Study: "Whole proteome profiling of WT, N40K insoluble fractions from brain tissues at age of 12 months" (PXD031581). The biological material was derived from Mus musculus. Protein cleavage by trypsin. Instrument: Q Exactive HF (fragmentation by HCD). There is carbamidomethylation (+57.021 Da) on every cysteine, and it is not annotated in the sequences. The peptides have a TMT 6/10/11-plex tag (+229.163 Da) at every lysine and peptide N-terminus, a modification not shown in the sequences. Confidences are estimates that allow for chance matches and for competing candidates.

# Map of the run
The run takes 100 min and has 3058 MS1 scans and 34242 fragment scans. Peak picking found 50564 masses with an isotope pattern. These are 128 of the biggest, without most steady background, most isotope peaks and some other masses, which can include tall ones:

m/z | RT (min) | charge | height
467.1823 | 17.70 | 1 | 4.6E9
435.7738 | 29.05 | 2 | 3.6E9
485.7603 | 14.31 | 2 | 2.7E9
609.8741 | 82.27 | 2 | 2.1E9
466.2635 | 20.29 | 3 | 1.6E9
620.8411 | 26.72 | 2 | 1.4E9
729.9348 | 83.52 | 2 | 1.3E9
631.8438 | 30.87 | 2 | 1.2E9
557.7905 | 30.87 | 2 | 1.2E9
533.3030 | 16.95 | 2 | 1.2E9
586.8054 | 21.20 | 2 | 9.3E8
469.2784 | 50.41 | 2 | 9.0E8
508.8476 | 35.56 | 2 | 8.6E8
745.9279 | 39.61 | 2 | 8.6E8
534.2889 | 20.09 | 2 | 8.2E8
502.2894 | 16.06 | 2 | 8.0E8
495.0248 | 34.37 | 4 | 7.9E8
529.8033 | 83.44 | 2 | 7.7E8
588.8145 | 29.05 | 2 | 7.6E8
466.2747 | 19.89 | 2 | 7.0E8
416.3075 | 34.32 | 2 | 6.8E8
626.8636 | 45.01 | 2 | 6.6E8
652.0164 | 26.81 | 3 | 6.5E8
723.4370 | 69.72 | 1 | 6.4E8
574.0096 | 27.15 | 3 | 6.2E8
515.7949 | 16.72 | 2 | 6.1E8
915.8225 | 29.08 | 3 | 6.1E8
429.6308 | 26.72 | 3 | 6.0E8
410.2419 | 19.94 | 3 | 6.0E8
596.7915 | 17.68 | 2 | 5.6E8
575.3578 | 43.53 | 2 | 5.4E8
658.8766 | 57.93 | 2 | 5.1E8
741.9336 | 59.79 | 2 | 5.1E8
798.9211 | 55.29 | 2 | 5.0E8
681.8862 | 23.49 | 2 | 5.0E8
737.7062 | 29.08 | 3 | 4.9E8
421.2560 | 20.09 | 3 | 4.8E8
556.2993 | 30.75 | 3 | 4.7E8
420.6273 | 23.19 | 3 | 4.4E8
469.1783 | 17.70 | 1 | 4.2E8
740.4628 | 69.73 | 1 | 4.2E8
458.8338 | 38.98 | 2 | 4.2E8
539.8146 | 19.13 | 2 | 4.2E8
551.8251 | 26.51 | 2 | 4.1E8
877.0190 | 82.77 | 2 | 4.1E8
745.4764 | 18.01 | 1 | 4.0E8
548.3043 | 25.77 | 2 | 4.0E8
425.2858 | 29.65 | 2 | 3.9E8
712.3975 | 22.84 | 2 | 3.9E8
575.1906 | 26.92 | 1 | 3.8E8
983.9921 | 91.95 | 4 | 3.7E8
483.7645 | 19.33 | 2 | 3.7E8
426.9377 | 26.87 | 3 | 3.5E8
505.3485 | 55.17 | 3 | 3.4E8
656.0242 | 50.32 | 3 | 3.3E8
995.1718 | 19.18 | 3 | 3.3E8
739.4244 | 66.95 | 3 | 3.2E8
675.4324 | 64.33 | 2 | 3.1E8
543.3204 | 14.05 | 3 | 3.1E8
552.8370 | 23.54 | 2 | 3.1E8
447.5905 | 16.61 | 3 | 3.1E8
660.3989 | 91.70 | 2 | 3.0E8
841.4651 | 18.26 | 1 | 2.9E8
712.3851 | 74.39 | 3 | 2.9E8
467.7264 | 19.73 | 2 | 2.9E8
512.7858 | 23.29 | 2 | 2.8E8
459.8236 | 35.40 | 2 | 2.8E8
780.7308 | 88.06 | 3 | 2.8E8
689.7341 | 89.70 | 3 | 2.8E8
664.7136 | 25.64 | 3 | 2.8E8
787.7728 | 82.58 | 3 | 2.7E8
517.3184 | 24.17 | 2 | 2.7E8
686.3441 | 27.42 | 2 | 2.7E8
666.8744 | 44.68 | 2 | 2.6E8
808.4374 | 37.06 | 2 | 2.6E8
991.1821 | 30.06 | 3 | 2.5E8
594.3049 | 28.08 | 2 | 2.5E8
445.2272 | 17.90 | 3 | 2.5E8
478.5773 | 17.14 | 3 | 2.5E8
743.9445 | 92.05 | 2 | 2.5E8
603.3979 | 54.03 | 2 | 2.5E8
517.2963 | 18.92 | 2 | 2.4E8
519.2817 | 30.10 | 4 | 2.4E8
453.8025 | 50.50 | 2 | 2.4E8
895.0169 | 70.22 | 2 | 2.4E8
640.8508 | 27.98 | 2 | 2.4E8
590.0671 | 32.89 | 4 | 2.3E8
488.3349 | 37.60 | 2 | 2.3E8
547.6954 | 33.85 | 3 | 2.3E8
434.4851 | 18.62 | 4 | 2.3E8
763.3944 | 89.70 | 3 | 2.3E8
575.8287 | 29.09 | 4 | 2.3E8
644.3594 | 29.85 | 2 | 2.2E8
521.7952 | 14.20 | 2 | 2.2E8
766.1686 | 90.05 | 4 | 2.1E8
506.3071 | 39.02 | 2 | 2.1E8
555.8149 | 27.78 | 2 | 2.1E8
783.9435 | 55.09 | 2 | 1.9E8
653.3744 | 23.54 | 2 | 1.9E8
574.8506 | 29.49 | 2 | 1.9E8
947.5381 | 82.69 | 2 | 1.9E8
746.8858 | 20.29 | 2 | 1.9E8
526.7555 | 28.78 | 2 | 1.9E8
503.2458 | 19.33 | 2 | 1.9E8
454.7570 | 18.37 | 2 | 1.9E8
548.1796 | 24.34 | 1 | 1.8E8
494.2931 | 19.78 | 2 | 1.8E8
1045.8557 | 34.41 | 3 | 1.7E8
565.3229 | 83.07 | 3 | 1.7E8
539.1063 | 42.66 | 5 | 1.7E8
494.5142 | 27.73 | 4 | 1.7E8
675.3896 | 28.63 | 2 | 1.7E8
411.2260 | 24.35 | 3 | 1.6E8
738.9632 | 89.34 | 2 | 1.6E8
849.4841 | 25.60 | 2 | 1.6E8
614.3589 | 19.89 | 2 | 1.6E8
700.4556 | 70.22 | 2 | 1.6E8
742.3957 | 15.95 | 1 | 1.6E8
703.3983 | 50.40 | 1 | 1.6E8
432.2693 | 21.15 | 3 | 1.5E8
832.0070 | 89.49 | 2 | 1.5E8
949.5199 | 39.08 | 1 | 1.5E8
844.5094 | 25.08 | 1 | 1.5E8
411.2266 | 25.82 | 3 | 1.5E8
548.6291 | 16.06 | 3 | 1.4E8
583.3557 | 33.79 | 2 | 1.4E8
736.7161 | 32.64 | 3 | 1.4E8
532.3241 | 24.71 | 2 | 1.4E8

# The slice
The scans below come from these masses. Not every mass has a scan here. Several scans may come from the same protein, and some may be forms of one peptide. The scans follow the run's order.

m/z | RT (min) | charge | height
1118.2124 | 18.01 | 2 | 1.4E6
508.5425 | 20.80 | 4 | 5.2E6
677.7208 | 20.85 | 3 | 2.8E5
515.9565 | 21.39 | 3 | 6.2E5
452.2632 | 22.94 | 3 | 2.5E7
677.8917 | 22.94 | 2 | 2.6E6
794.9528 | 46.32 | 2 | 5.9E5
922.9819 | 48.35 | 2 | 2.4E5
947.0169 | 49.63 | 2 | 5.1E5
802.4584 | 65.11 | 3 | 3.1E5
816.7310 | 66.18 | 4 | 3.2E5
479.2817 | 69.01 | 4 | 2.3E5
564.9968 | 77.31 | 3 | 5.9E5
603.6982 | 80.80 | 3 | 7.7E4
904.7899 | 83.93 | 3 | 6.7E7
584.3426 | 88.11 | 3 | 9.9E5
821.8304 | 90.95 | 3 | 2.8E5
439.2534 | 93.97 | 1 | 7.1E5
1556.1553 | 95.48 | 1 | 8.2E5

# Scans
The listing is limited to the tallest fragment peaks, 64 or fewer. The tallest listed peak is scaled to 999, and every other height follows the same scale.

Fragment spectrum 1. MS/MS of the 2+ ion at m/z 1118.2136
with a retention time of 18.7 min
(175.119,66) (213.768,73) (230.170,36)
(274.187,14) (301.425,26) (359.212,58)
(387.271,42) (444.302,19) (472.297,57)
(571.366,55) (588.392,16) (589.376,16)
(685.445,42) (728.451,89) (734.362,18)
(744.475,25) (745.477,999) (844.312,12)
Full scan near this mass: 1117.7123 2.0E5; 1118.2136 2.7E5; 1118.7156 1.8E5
Rank 1: no peptide assigned

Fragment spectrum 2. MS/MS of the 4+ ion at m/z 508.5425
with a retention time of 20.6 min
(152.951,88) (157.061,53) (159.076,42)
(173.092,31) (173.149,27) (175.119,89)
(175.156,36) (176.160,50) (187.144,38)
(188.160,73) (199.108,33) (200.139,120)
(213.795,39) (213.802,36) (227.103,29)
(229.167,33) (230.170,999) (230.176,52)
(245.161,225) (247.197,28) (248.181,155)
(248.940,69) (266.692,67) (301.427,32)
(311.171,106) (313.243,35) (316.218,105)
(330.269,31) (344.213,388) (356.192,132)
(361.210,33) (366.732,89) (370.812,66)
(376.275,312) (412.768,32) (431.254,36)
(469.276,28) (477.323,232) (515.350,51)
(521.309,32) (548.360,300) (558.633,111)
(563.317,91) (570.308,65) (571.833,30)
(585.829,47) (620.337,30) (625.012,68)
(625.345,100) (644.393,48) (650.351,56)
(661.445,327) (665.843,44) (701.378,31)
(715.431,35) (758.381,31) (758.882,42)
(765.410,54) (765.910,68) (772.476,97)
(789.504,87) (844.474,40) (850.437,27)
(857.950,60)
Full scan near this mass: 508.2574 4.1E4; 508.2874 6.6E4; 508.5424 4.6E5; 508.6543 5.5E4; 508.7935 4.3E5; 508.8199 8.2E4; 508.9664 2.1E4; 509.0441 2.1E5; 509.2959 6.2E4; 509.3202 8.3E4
Rank 1: NPENKEEAERK
Confidence: confident
Source protein: DnaJ homolog subfamily B member 6 (Dnajb6, O54946) (or a close relative)
Matched peaks: 230.170: tag ion, 266.692: y2(2+), 316.218: a1, 344.213: b1, 366.732: y4(2+), 376.275: y1, 431.254: y5(2+), 515.350: y2-17, 521.309: b5(2+), 563.317: y10(3+), 570.308: b3, 585.829: b6(2+), 644.393: y3-17, 650.351: b7(2+), 715.431: y4-17, 844.474: y10(2+)

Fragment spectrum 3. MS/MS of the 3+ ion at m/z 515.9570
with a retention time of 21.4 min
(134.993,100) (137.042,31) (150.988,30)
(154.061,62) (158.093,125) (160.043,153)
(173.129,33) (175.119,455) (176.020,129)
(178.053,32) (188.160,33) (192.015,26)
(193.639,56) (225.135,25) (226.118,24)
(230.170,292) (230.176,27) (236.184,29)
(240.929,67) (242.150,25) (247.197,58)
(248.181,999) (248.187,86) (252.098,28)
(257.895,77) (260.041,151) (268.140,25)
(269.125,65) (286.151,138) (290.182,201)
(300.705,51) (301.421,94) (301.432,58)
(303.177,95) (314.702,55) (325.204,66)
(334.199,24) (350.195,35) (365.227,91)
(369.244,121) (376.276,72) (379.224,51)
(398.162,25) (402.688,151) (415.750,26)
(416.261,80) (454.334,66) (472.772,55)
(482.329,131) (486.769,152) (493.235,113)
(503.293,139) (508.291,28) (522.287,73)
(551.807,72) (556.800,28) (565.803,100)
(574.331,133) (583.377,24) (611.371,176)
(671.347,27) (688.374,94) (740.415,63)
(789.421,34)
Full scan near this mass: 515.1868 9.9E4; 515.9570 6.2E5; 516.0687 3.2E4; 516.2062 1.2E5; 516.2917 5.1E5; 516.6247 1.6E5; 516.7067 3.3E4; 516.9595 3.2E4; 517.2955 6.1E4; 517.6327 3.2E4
Rank 1: RLEETNASIQR
Confidence: confident
Source protein: Pericentrin (Pcnt, P48725)
Matched peaks: 158.093: y1-17, 175.119: y1, 193.639: b1(2+), 230.170: tag ion, 286.151: y2-17, 303.177: y2, 314.702: b3(2+), 379.224: b4(2+), 416.261: y3, 482.329: b2-17, 486.769: b6(2+), 503.293: y4, 522.287: b7(2+), 556.800: b8-18(2+), 565.803: b8(2+), 574.331: y5, 611.371: b3-17, 671.347: y6-17, 688.374: y6, 740.415: b4-17, 789.421: y7

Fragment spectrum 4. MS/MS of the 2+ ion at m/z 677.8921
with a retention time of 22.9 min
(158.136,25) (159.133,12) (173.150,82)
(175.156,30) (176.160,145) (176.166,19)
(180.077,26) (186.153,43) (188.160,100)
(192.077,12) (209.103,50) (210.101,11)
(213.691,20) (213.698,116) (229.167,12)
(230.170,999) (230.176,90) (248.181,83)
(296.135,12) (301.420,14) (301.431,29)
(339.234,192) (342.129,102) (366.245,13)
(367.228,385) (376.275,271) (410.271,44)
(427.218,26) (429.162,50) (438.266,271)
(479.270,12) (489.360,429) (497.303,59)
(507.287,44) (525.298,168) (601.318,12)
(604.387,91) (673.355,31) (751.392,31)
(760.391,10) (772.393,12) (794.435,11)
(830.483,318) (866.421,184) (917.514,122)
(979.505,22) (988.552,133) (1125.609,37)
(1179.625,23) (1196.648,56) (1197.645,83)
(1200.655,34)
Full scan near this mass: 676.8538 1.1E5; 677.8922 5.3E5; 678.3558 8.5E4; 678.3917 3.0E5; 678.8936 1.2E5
Rank 1: HASPEDIK
Confidence: confident
Source protein: DnaJ homolog subfamily B member 6 (Dnajb6, O54946)
Matched peaks: 230.170: tag ion, 339.234: a1, 342.129: PED internal, 367.228: b1, 376.275: y1, 410.271: a2, 429.162: SPED internal, 438.266: b2, 489.360: y2, 497.303: a3, 507.287: b3-18, 525.298: b3, 604.387: y3, 751.392: b5, 830.483: y5, 866.421: b6, 917.514: y6, 979.505: b7, 988.552: y7

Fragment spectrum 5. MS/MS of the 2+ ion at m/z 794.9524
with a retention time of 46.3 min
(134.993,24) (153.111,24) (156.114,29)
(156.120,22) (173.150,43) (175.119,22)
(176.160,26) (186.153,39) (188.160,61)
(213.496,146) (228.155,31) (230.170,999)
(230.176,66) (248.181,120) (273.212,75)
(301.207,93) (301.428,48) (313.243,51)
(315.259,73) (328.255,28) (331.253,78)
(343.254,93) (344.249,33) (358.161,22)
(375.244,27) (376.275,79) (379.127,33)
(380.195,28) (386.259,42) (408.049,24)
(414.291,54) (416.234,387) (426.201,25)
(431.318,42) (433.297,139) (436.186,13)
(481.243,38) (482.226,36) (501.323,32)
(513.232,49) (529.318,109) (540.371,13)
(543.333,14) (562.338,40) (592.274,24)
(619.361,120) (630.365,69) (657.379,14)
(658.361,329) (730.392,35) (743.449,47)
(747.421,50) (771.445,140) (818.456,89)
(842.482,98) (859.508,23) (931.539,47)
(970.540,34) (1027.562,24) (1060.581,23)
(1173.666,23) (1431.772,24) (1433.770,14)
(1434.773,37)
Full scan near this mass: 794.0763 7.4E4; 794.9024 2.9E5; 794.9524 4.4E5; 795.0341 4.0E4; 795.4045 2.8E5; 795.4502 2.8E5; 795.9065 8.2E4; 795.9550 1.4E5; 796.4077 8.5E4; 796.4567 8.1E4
Rank 1: ADLELAQGEGK
Confidence: confident
Source protein: Pericentrin (Pcnt, P48725)
Matched peaks: 230.170: tag ion, 273.212: a1, 301.207: b1, 358.161: DLE internal, 376.275: y1, 416.234: b2, 433.297: y2, 501.323: a3, 529.318: b3, 562.338: y3, 619.361: y4, 630.365: a4, 658.361: b4, 730.392: y5-17, 743.449: a5, 747.421: y5, 771.445: b5, 818.456: y6, 842.482: b6, 931.539: y7, 970.540: b7, 1027.562: b8, 1060.581: y8, 1173.666: y9

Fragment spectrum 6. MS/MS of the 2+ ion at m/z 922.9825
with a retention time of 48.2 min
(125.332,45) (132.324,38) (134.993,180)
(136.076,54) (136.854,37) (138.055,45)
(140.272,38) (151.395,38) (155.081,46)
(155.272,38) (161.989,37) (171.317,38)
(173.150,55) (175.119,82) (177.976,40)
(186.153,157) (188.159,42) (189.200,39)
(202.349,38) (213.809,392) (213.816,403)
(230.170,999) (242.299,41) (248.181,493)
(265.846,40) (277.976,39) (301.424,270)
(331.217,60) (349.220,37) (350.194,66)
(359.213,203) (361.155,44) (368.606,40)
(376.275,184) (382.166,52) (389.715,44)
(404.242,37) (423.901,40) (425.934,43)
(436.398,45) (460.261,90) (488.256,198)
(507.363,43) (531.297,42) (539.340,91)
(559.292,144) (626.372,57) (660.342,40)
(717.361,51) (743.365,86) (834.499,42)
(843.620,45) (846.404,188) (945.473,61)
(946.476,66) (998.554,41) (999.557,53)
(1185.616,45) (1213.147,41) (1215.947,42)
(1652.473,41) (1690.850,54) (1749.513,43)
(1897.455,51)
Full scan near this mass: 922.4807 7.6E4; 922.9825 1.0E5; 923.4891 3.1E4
Rank 1: EEATGEVCLSYK as its M+1 isotope
Confidence: confident
Source protein: von Willebrand factor A domain-containing protein 5A (AW551984, Q8BGF0)
Matched peaks: 136.076: imm Y, 230.170: tag ion, 331.217: a1, 359.213: b1, 361.155: CLS internal, 376.275: y1, 460.261: a2, 488.256: b2, 531.297: a3, 539.340: y2, 559.292: b3, 626.372: y3, 660.342: b4, 717.361: b5, 846.404: b6, 945.473: b7, 946.476: b7+i, 998.554: y6, 999.557: y6+i

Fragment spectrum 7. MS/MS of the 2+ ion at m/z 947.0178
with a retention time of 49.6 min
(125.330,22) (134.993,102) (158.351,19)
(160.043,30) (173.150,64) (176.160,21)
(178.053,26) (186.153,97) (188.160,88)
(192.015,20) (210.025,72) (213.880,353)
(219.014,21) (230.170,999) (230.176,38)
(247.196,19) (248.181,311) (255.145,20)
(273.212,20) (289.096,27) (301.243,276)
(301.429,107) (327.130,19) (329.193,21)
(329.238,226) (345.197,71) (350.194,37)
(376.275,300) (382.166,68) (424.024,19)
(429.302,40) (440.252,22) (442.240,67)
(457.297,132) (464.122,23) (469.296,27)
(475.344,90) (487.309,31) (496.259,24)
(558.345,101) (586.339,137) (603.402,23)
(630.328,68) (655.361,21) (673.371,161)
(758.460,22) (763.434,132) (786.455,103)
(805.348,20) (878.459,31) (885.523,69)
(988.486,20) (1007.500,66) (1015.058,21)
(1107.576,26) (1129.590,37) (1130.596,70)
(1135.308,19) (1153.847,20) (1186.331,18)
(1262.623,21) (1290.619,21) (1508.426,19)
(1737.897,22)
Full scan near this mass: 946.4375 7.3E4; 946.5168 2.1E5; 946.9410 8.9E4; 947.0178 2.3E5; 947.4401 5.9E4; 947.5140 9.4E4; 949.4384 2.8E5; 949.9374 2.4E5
Rank 1: VQESLVEDCQVK as its M+1 isotope
Confidence: confident
Source protein: Pericentrin (Pcnt, P48725)
Matched peaks: 230.170: tag ion, 301.243: a1, 329.238: b1, 376.275: y1, 429.302: a2, 457.297: b2, 475.344: y2, 558.345: a3, 586.339: b3, 603.402: y3, 655.361: b4-18, 673.371: b4, 758.460: a5, 763.434: y4, 786.455: b5, 878.459: y5, 885.523: b6, 1007.500: y6, 1129.590: b8, 1130.596: b8+i

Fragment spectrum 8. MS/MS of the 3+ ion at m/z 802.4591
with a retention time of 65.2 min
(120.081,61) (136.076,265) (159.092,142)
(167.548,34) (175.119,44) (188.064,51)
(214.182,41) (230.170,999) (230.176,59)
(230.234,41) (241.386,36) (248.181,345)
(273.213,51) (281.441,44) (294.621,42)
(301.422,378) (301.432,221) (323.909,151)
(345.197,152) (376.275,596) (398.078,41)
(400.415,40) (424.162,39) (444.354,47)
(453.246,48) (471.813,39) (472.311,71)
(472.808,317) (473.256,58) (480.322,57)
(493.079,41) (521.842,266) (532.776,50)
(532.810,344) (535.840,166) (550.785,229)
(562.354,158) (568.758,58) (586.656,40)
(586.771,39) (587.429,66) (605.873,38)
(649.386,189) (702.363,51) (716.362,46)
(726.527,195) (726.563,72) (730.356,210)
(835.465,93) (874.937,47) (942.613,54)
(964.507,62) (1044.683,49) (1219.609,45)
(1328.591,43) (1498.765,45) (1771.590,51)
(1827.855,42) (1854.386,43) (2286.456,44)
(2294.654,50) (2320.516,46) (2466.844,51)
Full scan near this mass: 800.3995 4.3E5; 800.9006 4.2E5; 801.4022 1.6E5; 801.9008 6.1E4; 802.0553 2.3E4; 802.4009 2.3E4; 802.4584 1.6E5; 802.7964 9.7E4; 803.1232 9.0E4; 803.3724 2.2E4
Rank 1: KLQNQVNGTEWSWK
Confidence: confident
Source protein: Exportin-1 (Xpo1, Q6P5F9)
Matched peaks: 159.092: imm W, 230.170: tag ion, 376.275: y1, 471.813: b4(2+), 535.840: b5(2+), 562.354: y2, 587.429: b1, 649.386: y3, 835.465: y4, 942.613: b4, 964.507: y5

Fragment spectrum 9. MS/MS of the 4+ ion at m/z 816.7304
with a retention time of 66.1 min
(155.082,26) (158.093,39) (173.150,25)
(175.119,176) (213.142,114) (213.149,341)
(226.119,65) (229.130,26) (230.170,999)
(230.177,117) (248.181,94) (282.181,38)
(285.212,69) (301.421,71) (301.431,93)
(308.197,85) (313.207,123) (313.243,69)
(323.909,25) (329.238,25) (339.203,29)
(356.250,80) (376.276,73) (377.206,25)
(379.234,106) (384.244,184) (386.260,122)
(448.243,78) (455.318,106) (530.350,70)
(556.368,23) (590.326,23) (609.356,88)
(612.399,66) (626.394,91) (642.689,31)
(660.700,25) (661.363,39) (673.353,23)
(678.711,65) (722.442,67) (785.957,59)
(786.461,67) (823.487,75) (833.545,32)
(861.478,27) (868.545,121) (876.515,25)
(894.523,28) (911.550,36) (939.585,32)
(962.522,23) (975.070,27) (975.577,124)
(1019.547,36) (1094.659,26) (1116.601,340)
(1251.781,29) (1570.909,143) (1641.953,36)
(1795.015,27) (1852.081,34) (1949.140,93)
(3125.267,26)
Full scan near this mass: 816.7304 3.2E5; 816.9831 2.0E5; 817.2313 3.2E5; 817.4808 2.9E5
Rank 1: M(+15.99)APGALTAKPPLAPKPGTTVASGVTAR
Confidence: probable
Source protein: TBC1 domain family member 10B (Tbc1d10b, Q8BHL3)
Matched peaks: 158.093: y1-17, 175.119: y1, 226.119: APG internal, 229.130: y2-17, 230.170: tag ion, 282.181: PLA internal, 308.197: PPL internal, 339.203: PGAL internal, 377.206: b1, 379.234: PPLA internal, 384.244: b2-64, 448.243: b2, 530.350: TAK internal, 590.326: y6, 609.356: b5-64, 661.363: y7, 673.353: b5, 722.442: b6-64, 785.957: y14(2+), 786.461: y14(2+)+i, 823.487: b7-64, 833.545: PPLAPK internal, 861.478: y9, 894.523: b8-64, 962.522: y10, 975.070: y18(2+), 1019.547: y11, 1116.601: y12, 1251.781: b9-64, 1570.909: y14, 1641.953: y15, 1852.081: y17, 1949.140: y18

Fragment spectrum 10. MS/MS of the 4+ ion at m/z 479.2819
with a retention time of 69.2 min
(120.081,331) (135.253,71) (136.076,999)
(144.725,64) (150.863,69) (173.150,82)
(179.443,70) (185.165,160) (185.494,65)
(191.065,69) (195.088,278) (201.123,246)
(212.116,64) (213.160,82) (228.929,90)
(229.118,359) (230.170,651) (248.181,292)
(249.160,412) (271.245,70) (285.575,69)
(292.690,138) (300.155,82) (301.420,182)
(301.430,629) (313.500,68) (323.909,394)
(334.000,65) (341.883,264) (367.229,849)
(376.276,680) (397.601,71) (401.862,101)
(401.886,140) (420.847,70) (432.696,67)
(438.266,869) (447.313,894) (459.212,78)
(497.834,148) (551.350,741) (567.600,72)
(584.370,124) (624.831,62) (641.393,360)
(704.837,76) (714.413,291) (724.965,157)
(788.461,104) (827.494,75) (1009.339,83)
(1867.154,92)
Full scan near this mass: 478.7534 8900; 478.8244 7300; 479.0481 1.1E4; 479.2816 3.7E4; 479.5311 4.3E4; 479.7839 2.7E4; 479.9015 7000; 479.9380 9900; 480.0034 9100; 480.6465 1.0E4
Rank 1: HAIYIVEAFGHAK
Confidence: confident
Source protein: Unconventional myosin-XVI (Myo16, Q5DU14)
Matched peaks: 120.081: imm F, 136.076: imm Y, 185.165: IV-28 internal, 195.088: GH internal, 201.123: VE-28 internal, 213.160: IV internal, 229.118: VE internal, 230.170: tag ion, 292.690: y3(2+), 300.155: VEA internal, 367.229: b1, 376.276: y1, 438.266: b2, 447.313: y2, 551.350: b3, 584.370: y3, 641.393: y4, 714.413: b4, 788.461: y5, 827.494: b5

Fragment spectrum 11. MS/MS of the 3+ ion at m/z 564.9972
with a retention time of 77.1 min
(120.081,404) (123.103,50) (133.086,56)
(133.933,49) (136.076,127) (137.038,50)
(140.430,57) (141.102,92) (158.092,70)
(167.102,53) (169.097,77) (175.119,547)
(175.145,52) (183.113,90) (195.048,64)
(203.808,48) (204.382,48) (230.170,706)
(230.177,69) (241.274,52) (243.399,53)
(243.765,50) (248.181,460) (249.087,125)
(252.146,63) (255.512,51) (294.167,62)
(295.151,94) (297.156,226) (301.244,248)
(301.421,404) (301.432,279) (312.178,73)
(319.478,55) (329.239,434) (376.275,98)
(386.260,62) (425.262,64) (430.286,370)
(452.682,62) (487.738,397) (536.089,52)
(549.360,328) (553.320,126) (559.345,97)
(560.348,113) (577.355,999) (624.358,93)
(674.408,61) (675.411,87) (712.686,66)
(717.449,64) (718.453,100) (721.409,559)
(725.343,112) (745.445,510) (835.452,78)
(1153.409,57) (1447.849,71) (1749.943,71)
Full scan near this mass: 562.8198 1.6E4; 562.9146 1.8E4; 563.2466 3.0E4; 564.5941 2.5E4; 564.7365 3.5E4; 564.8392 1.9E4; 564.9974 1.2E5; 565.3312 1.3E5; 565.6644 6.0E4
Rank 1: VTFPALNPAQLHR
Confidence: confident
Source protein: Ras-associating and dilute domain-containing protein (Radil, Q69Z89)
Matched peaks: 120.081: imm F, 141.102: PA-28 internal, 158.092: y1-17, 169.097: PA internal, 175.119: y1, 230.170: tag ion, 294.167: y2-18, 295.151: y2-17, 297.156: PAQ internal, 301.244: a1, 312.178: y2, 329.239: b1, 425.262: y3, 430.286: b2, 549.360: a3, 553.320: y4, 559.345: b3-18, 577.355: b3, 624.358: y5, 674.408: b4, 717.449: a5, 721.409: y6, 745.445: b5, 835.452: y7

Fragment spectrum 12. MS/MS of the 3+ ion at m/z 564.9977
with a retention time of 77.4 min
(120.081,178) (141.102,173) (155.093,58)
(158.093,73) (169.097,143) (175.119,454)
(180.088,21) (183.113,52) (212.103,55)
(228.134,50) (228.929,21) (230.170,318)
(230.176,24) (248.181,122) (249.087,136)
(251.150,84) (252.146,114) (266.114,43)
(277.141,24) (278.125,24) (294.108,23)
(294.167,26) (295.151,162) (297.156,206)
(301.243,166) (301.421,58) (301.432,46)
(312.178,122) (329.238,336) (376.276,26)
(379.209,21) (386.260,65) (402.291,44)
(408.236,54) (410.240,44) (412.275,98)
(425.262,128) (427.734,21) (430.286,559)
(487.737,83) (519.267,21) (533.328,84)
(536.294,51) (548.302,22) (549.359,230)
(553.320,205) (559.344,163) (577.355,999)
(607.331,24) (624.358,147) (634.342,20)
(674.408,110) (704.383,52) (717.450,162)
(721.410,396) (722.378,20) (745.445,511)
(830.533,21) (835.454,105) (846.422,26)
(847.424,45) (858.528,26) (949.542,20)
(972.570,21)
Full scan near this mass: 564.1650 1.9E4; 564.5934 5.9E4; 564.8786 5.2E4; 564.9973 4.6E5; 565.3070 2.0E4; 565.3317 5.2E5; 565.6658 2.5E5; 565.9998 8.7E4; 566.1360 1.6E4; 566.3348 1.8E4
The same precursor as scan 11 and at about the same time. The peaks in common include scan 11's b5, y1, y2, y3, y4, y5, y6 and y7.
Rank 1: VTFPALNPAQLHR
Confidence: confident
Source protein: Ras-associating and dilute domain-containing protein (Radil, Q69Z89)
Matched peaks: 120.081: imm F, 141.102: PA-28 internal, 158.093: y1-17, 169.097: PA internal, 175.119: y1, 212.103: NP internal, 228.134: LN internal, 230.170: tag ion, 251.150: LH internal, 294.167: y2-18, 295.151: y2-17, 297.156: PAQ internal, 301.243: a1, 312.178: y2, 329.238: b1, 379.209: QLH internal, 402.291: a2, 408.236: y3-17, 410.240: PAQL internal, 412.275: b2-18, 425.262: y3, 430.286: b2, 536.294: y4-17, 549.359: a3, 553.320: y4, 559.344: b3-18, 577.355: b3, 607.331: y5-17, 624.358: y5, 674.408: b4, 704.383: y6-17, 717.450: a5, 721.410: y6, 745.445: b5, 830.533: a6, 835.454: y7, 858.528: b6, 972.570: b7

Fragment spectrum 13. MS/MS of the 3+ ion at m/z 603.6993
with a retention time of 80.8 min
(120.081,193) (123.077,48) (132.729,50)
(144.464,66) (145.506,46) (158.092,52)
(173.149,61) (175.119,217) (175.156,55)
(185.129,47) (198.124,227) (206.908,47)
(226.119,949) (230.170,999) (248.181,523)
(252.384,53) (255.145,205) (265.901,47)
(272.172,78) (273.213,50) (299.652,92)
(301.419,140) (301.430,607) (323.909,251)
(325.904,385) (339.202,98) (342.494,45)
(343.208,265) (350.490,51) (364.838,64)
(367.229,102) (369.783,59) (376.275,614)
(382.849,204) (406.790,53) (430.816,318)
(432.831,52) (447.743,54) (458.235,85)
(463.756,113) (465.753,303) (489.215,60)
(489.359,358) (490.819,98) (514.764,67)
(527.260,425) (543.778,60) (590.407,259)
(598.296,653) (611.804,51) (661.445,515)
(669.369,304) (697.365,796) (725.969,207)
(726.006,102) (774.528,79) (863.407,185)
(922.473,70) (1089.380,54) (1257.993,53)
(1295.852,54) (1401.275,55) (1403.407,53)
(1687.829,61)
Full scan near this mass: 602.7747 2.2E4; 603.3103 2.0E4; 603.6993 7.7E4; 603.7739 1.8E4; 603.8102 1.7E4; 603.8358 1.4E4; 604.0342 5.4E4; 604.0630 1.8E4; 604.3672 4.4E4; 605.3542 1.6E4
Rank 1: HCAVPQLIATLK
Confidence: confident
Source protein: Platelet factor 4 (Pf4, Q9Z126)
Matched peaks: 230.170: tag ion, 299.652: b3(2+), 339.202: PQL internal, 367.229: b1, 376.275: y1, 489.359: y2, 527.260: b2, 590.407: y3, 598.296: b3, 661.445: y4, 669.369: a4, 697.365: b4, 774.528: y5, 922.473: b6

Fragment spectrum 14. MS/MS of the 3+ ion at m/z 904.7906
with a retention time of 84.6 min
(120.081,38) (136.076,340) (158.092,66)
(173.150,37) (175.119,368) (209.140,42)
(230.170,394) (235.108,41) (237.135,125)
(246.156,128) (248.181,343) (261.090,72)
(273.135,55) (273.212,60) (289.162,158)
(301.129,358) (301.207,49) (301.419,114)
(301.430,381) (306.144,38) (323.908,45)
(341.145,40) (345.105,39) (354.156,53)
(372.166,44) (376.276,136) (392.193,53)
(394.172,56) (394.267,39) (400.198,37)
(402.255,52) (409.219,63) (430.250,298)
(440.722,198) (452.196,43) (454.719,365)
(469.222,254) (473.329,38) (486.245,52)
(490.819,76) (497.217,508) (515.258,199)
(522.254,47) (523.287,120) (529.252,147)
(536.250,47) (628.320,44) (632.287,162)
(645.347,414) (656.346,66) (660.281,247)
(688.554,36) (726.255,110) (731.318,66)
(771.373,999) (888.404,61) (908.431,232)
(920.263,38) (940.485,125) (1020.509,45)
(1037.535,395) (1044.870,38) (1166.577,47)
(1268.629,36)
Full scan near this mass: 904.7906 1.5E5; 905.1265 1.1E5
Rank 1: no reliable match

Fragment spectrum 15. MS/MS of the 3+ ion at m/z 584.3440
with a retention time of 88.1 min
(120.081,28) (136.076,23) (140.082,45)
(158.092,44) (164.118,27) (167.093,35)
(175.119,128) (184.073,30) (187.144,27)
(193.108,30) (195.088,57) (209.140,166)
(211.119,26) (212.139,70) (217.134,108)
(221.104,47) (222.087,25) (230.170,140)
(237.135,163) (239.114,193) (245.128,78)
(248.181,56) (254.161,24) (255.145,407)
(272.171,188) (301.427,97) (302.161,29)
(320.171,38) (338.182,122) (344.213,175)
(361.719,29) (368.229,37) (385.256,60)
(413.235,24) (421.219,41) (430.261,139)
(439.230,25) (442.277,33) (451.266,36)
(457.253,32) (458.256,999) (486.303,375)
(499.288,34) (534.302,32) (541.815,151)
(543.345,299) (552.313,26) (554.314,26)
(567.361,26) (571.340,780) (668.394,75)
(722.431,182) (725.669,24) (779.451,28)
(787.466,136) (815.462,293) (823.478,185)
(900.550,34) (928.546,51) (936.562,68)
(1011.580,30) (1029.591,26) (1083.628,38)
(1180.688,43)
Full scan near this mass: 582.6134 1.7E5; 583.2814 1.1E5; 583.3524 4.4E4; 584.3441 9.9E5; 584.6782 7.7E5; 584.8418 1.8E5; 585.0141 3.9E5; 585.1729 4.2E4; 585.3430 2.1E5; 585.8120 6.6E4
Rank 1: NNLPFLTHVTLPR
Confidence: confident
Source protein: MKIAA0205 protein (Lpgat1, Q6A0A4)
Matched peaks: 120.081: imm F, 158.092: y1-17, 175.119: y1, 209.140: HV-28 internal, 211.119: TH-28 internal, 217.134: PF-28 internal, 221.104: TH-18 internal, 230.170: tag ion, 237.135: HV internal, 239.114: TH internal, 245.128: PF internal, 254.161: y2-18, 255.145: y2-17, 272.171: y2, 320.171: THV-18 internal, 338.182: THV internal, 344.213: b1, 361.719: y6(2+), 368.229: y3-17, 385.256: y3, 430.261: a2, 439.230: THVT internal, 451.266: LTHV internal, 458.256: b2, 486.303: y4, 543.345: a3, 554.314: b3-17, 567.361: y5-18, 571.340: b3, 668.394: b4, 722.431: y6, 787.466: a5, 815.462: b5, 823.478: y7, 900.550: a6, 928.546: b6, 936.562: y8, 1011.580: b7-18, 1029.591: b7, 1083.628: y9, 1180.688: y10

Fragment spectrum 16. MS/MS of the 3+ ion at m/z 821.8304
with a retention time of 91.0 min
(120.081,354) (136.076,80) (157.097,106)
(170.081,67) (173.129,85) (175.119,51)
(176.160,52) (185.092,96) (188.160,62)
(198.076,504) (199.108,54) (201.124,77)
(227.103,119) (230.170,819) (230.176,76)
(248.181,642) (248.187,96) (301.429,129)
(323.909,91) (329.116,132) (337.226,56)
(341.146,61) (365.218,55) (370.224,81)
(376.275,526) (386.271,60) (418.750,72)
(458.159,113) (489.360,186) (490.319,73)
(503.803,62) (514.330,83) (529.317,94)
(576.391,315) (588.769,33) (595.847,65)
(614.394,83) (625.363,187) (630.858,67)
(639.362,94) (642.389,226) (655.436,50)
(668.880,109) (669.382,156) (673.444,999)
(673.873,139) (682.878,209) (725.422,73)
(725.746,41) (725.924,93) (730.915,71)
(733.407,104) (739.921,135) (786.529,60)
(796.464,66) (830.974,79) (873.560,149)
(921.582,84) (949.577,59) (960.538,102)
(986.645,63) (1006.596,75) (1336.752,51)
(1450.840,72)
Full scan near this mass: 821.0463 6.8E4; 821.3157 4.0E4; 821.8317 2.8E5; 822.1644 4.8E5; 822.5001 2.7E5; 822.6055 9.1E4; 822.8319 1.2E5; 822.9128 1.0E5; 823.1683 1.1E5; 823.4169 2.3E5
Rank 1: RQQPPLGPSSSLLSLPSLK
Confidence: confident
Source protein: TBC1 domain family member 10B (Tbc1d10b, Q8BHL3)
Matched peaks: 157.097: PS-28 internal, 173.129: SL-28 internal, 185.092: PS internal, 201.124: SL internal, 230.170: tag ion, 337.226: y4(2+), 365.218: PPLG internal, 370.224: b4(2+), 376.275: y1, 386.271: b1, 418.750: b5(2+), 489.360: y2, 503.803: b7(2+), 514.330: b2, 576.391: y3, 595.847: b9(2+), 614.394: a3, 625.363: b3-17, 639.362: b10(2+), 642.389: b3, 655.436: y4-18, 673.444: y4, 673.873: b11-18(2+), 682.878: b11(2+), 786.529: y5, 873.560: y6, 921.582: a6, 949.577: b6, 986.645: y7, 1006.596: b7

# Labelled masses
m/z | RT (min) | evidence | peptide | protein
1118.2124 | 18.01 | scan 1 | unknown | -
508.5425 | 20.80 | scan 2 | NPENKEEAERK | Dnajb6 (or a close relative)
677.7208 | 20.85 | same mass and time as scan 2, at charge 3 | NPENKEEAERK | Dnajb6 (or a close relative)
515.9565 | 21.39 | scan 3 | RLEETNASIQR | Pcnt
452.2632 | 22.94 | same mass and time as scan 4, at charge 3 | HASPEDIK | Dnajb6
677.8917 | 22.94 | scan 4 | HASPEDIK | Dnajb6
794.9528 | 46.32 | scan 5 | ADLELAQGEGK | Pcnt
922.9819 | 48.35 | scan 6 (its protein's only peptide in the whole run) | EEATGEVCLSYK as its M+1 isotope | von Willebrand factor A domain-containing protein 5A (Q8BGF0) (rests on one peptide)
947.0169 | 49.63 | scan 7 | VQESLVEDCQVK as its M+1 isotope | Pcnt
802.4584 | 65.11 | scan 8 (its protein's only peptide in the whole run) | KLQNQVNGTEWSWK | Xpo1 (rests on one peptide)
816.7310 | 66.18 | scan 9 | M(+15.99)APGALTAKPPLAPKPGTTVASGVTAR | Tbc1d10b
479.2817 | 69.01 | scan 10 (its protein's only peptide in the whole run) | HAIYIVEAFGHAK | Myo16 (rests on one peptide)
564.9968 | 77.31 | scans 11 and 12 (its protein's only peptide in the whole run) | VTFPALNPAQLHR | Radil (rests on one peptide)
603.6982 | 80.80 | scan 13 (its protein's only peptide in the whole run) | HCAVPQLIATLK | Pf4 (rests on one peptide)
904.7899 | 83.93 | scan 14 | unknown | -
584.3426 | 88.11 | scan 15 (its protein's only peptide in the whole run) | NNLPFLTHVTLPR | Lpgat1 (rests on one peptide)
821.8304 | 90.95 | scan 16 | RQQPPLGPSSSLLSLPSLK | Tbc1d10b
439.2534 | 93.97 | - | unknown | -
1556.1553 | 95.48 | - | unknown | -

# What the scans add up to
- Scans 2 and 4: 2 peptides of DnaJ homolog subfamily B member 6 (Dnajb6, O54946). These scans cover residues 13-20 and 35-45 of its 365 residues. 1 of the peptides could also come from a close relative.
- Scans 3, 5 and 7: 3 peptides of Pericentrin (Pcnt, P48725). These scans cover residues 469-480, 920-930 and 1343-1353 of its 2898 residues.
- Scans 9 and 16: 2 peptides of TBC1 domain family member 10B (Tbc1d10b, Q8BHL3). These scans cover residues 144-170 and 634-652 of its 798 residues.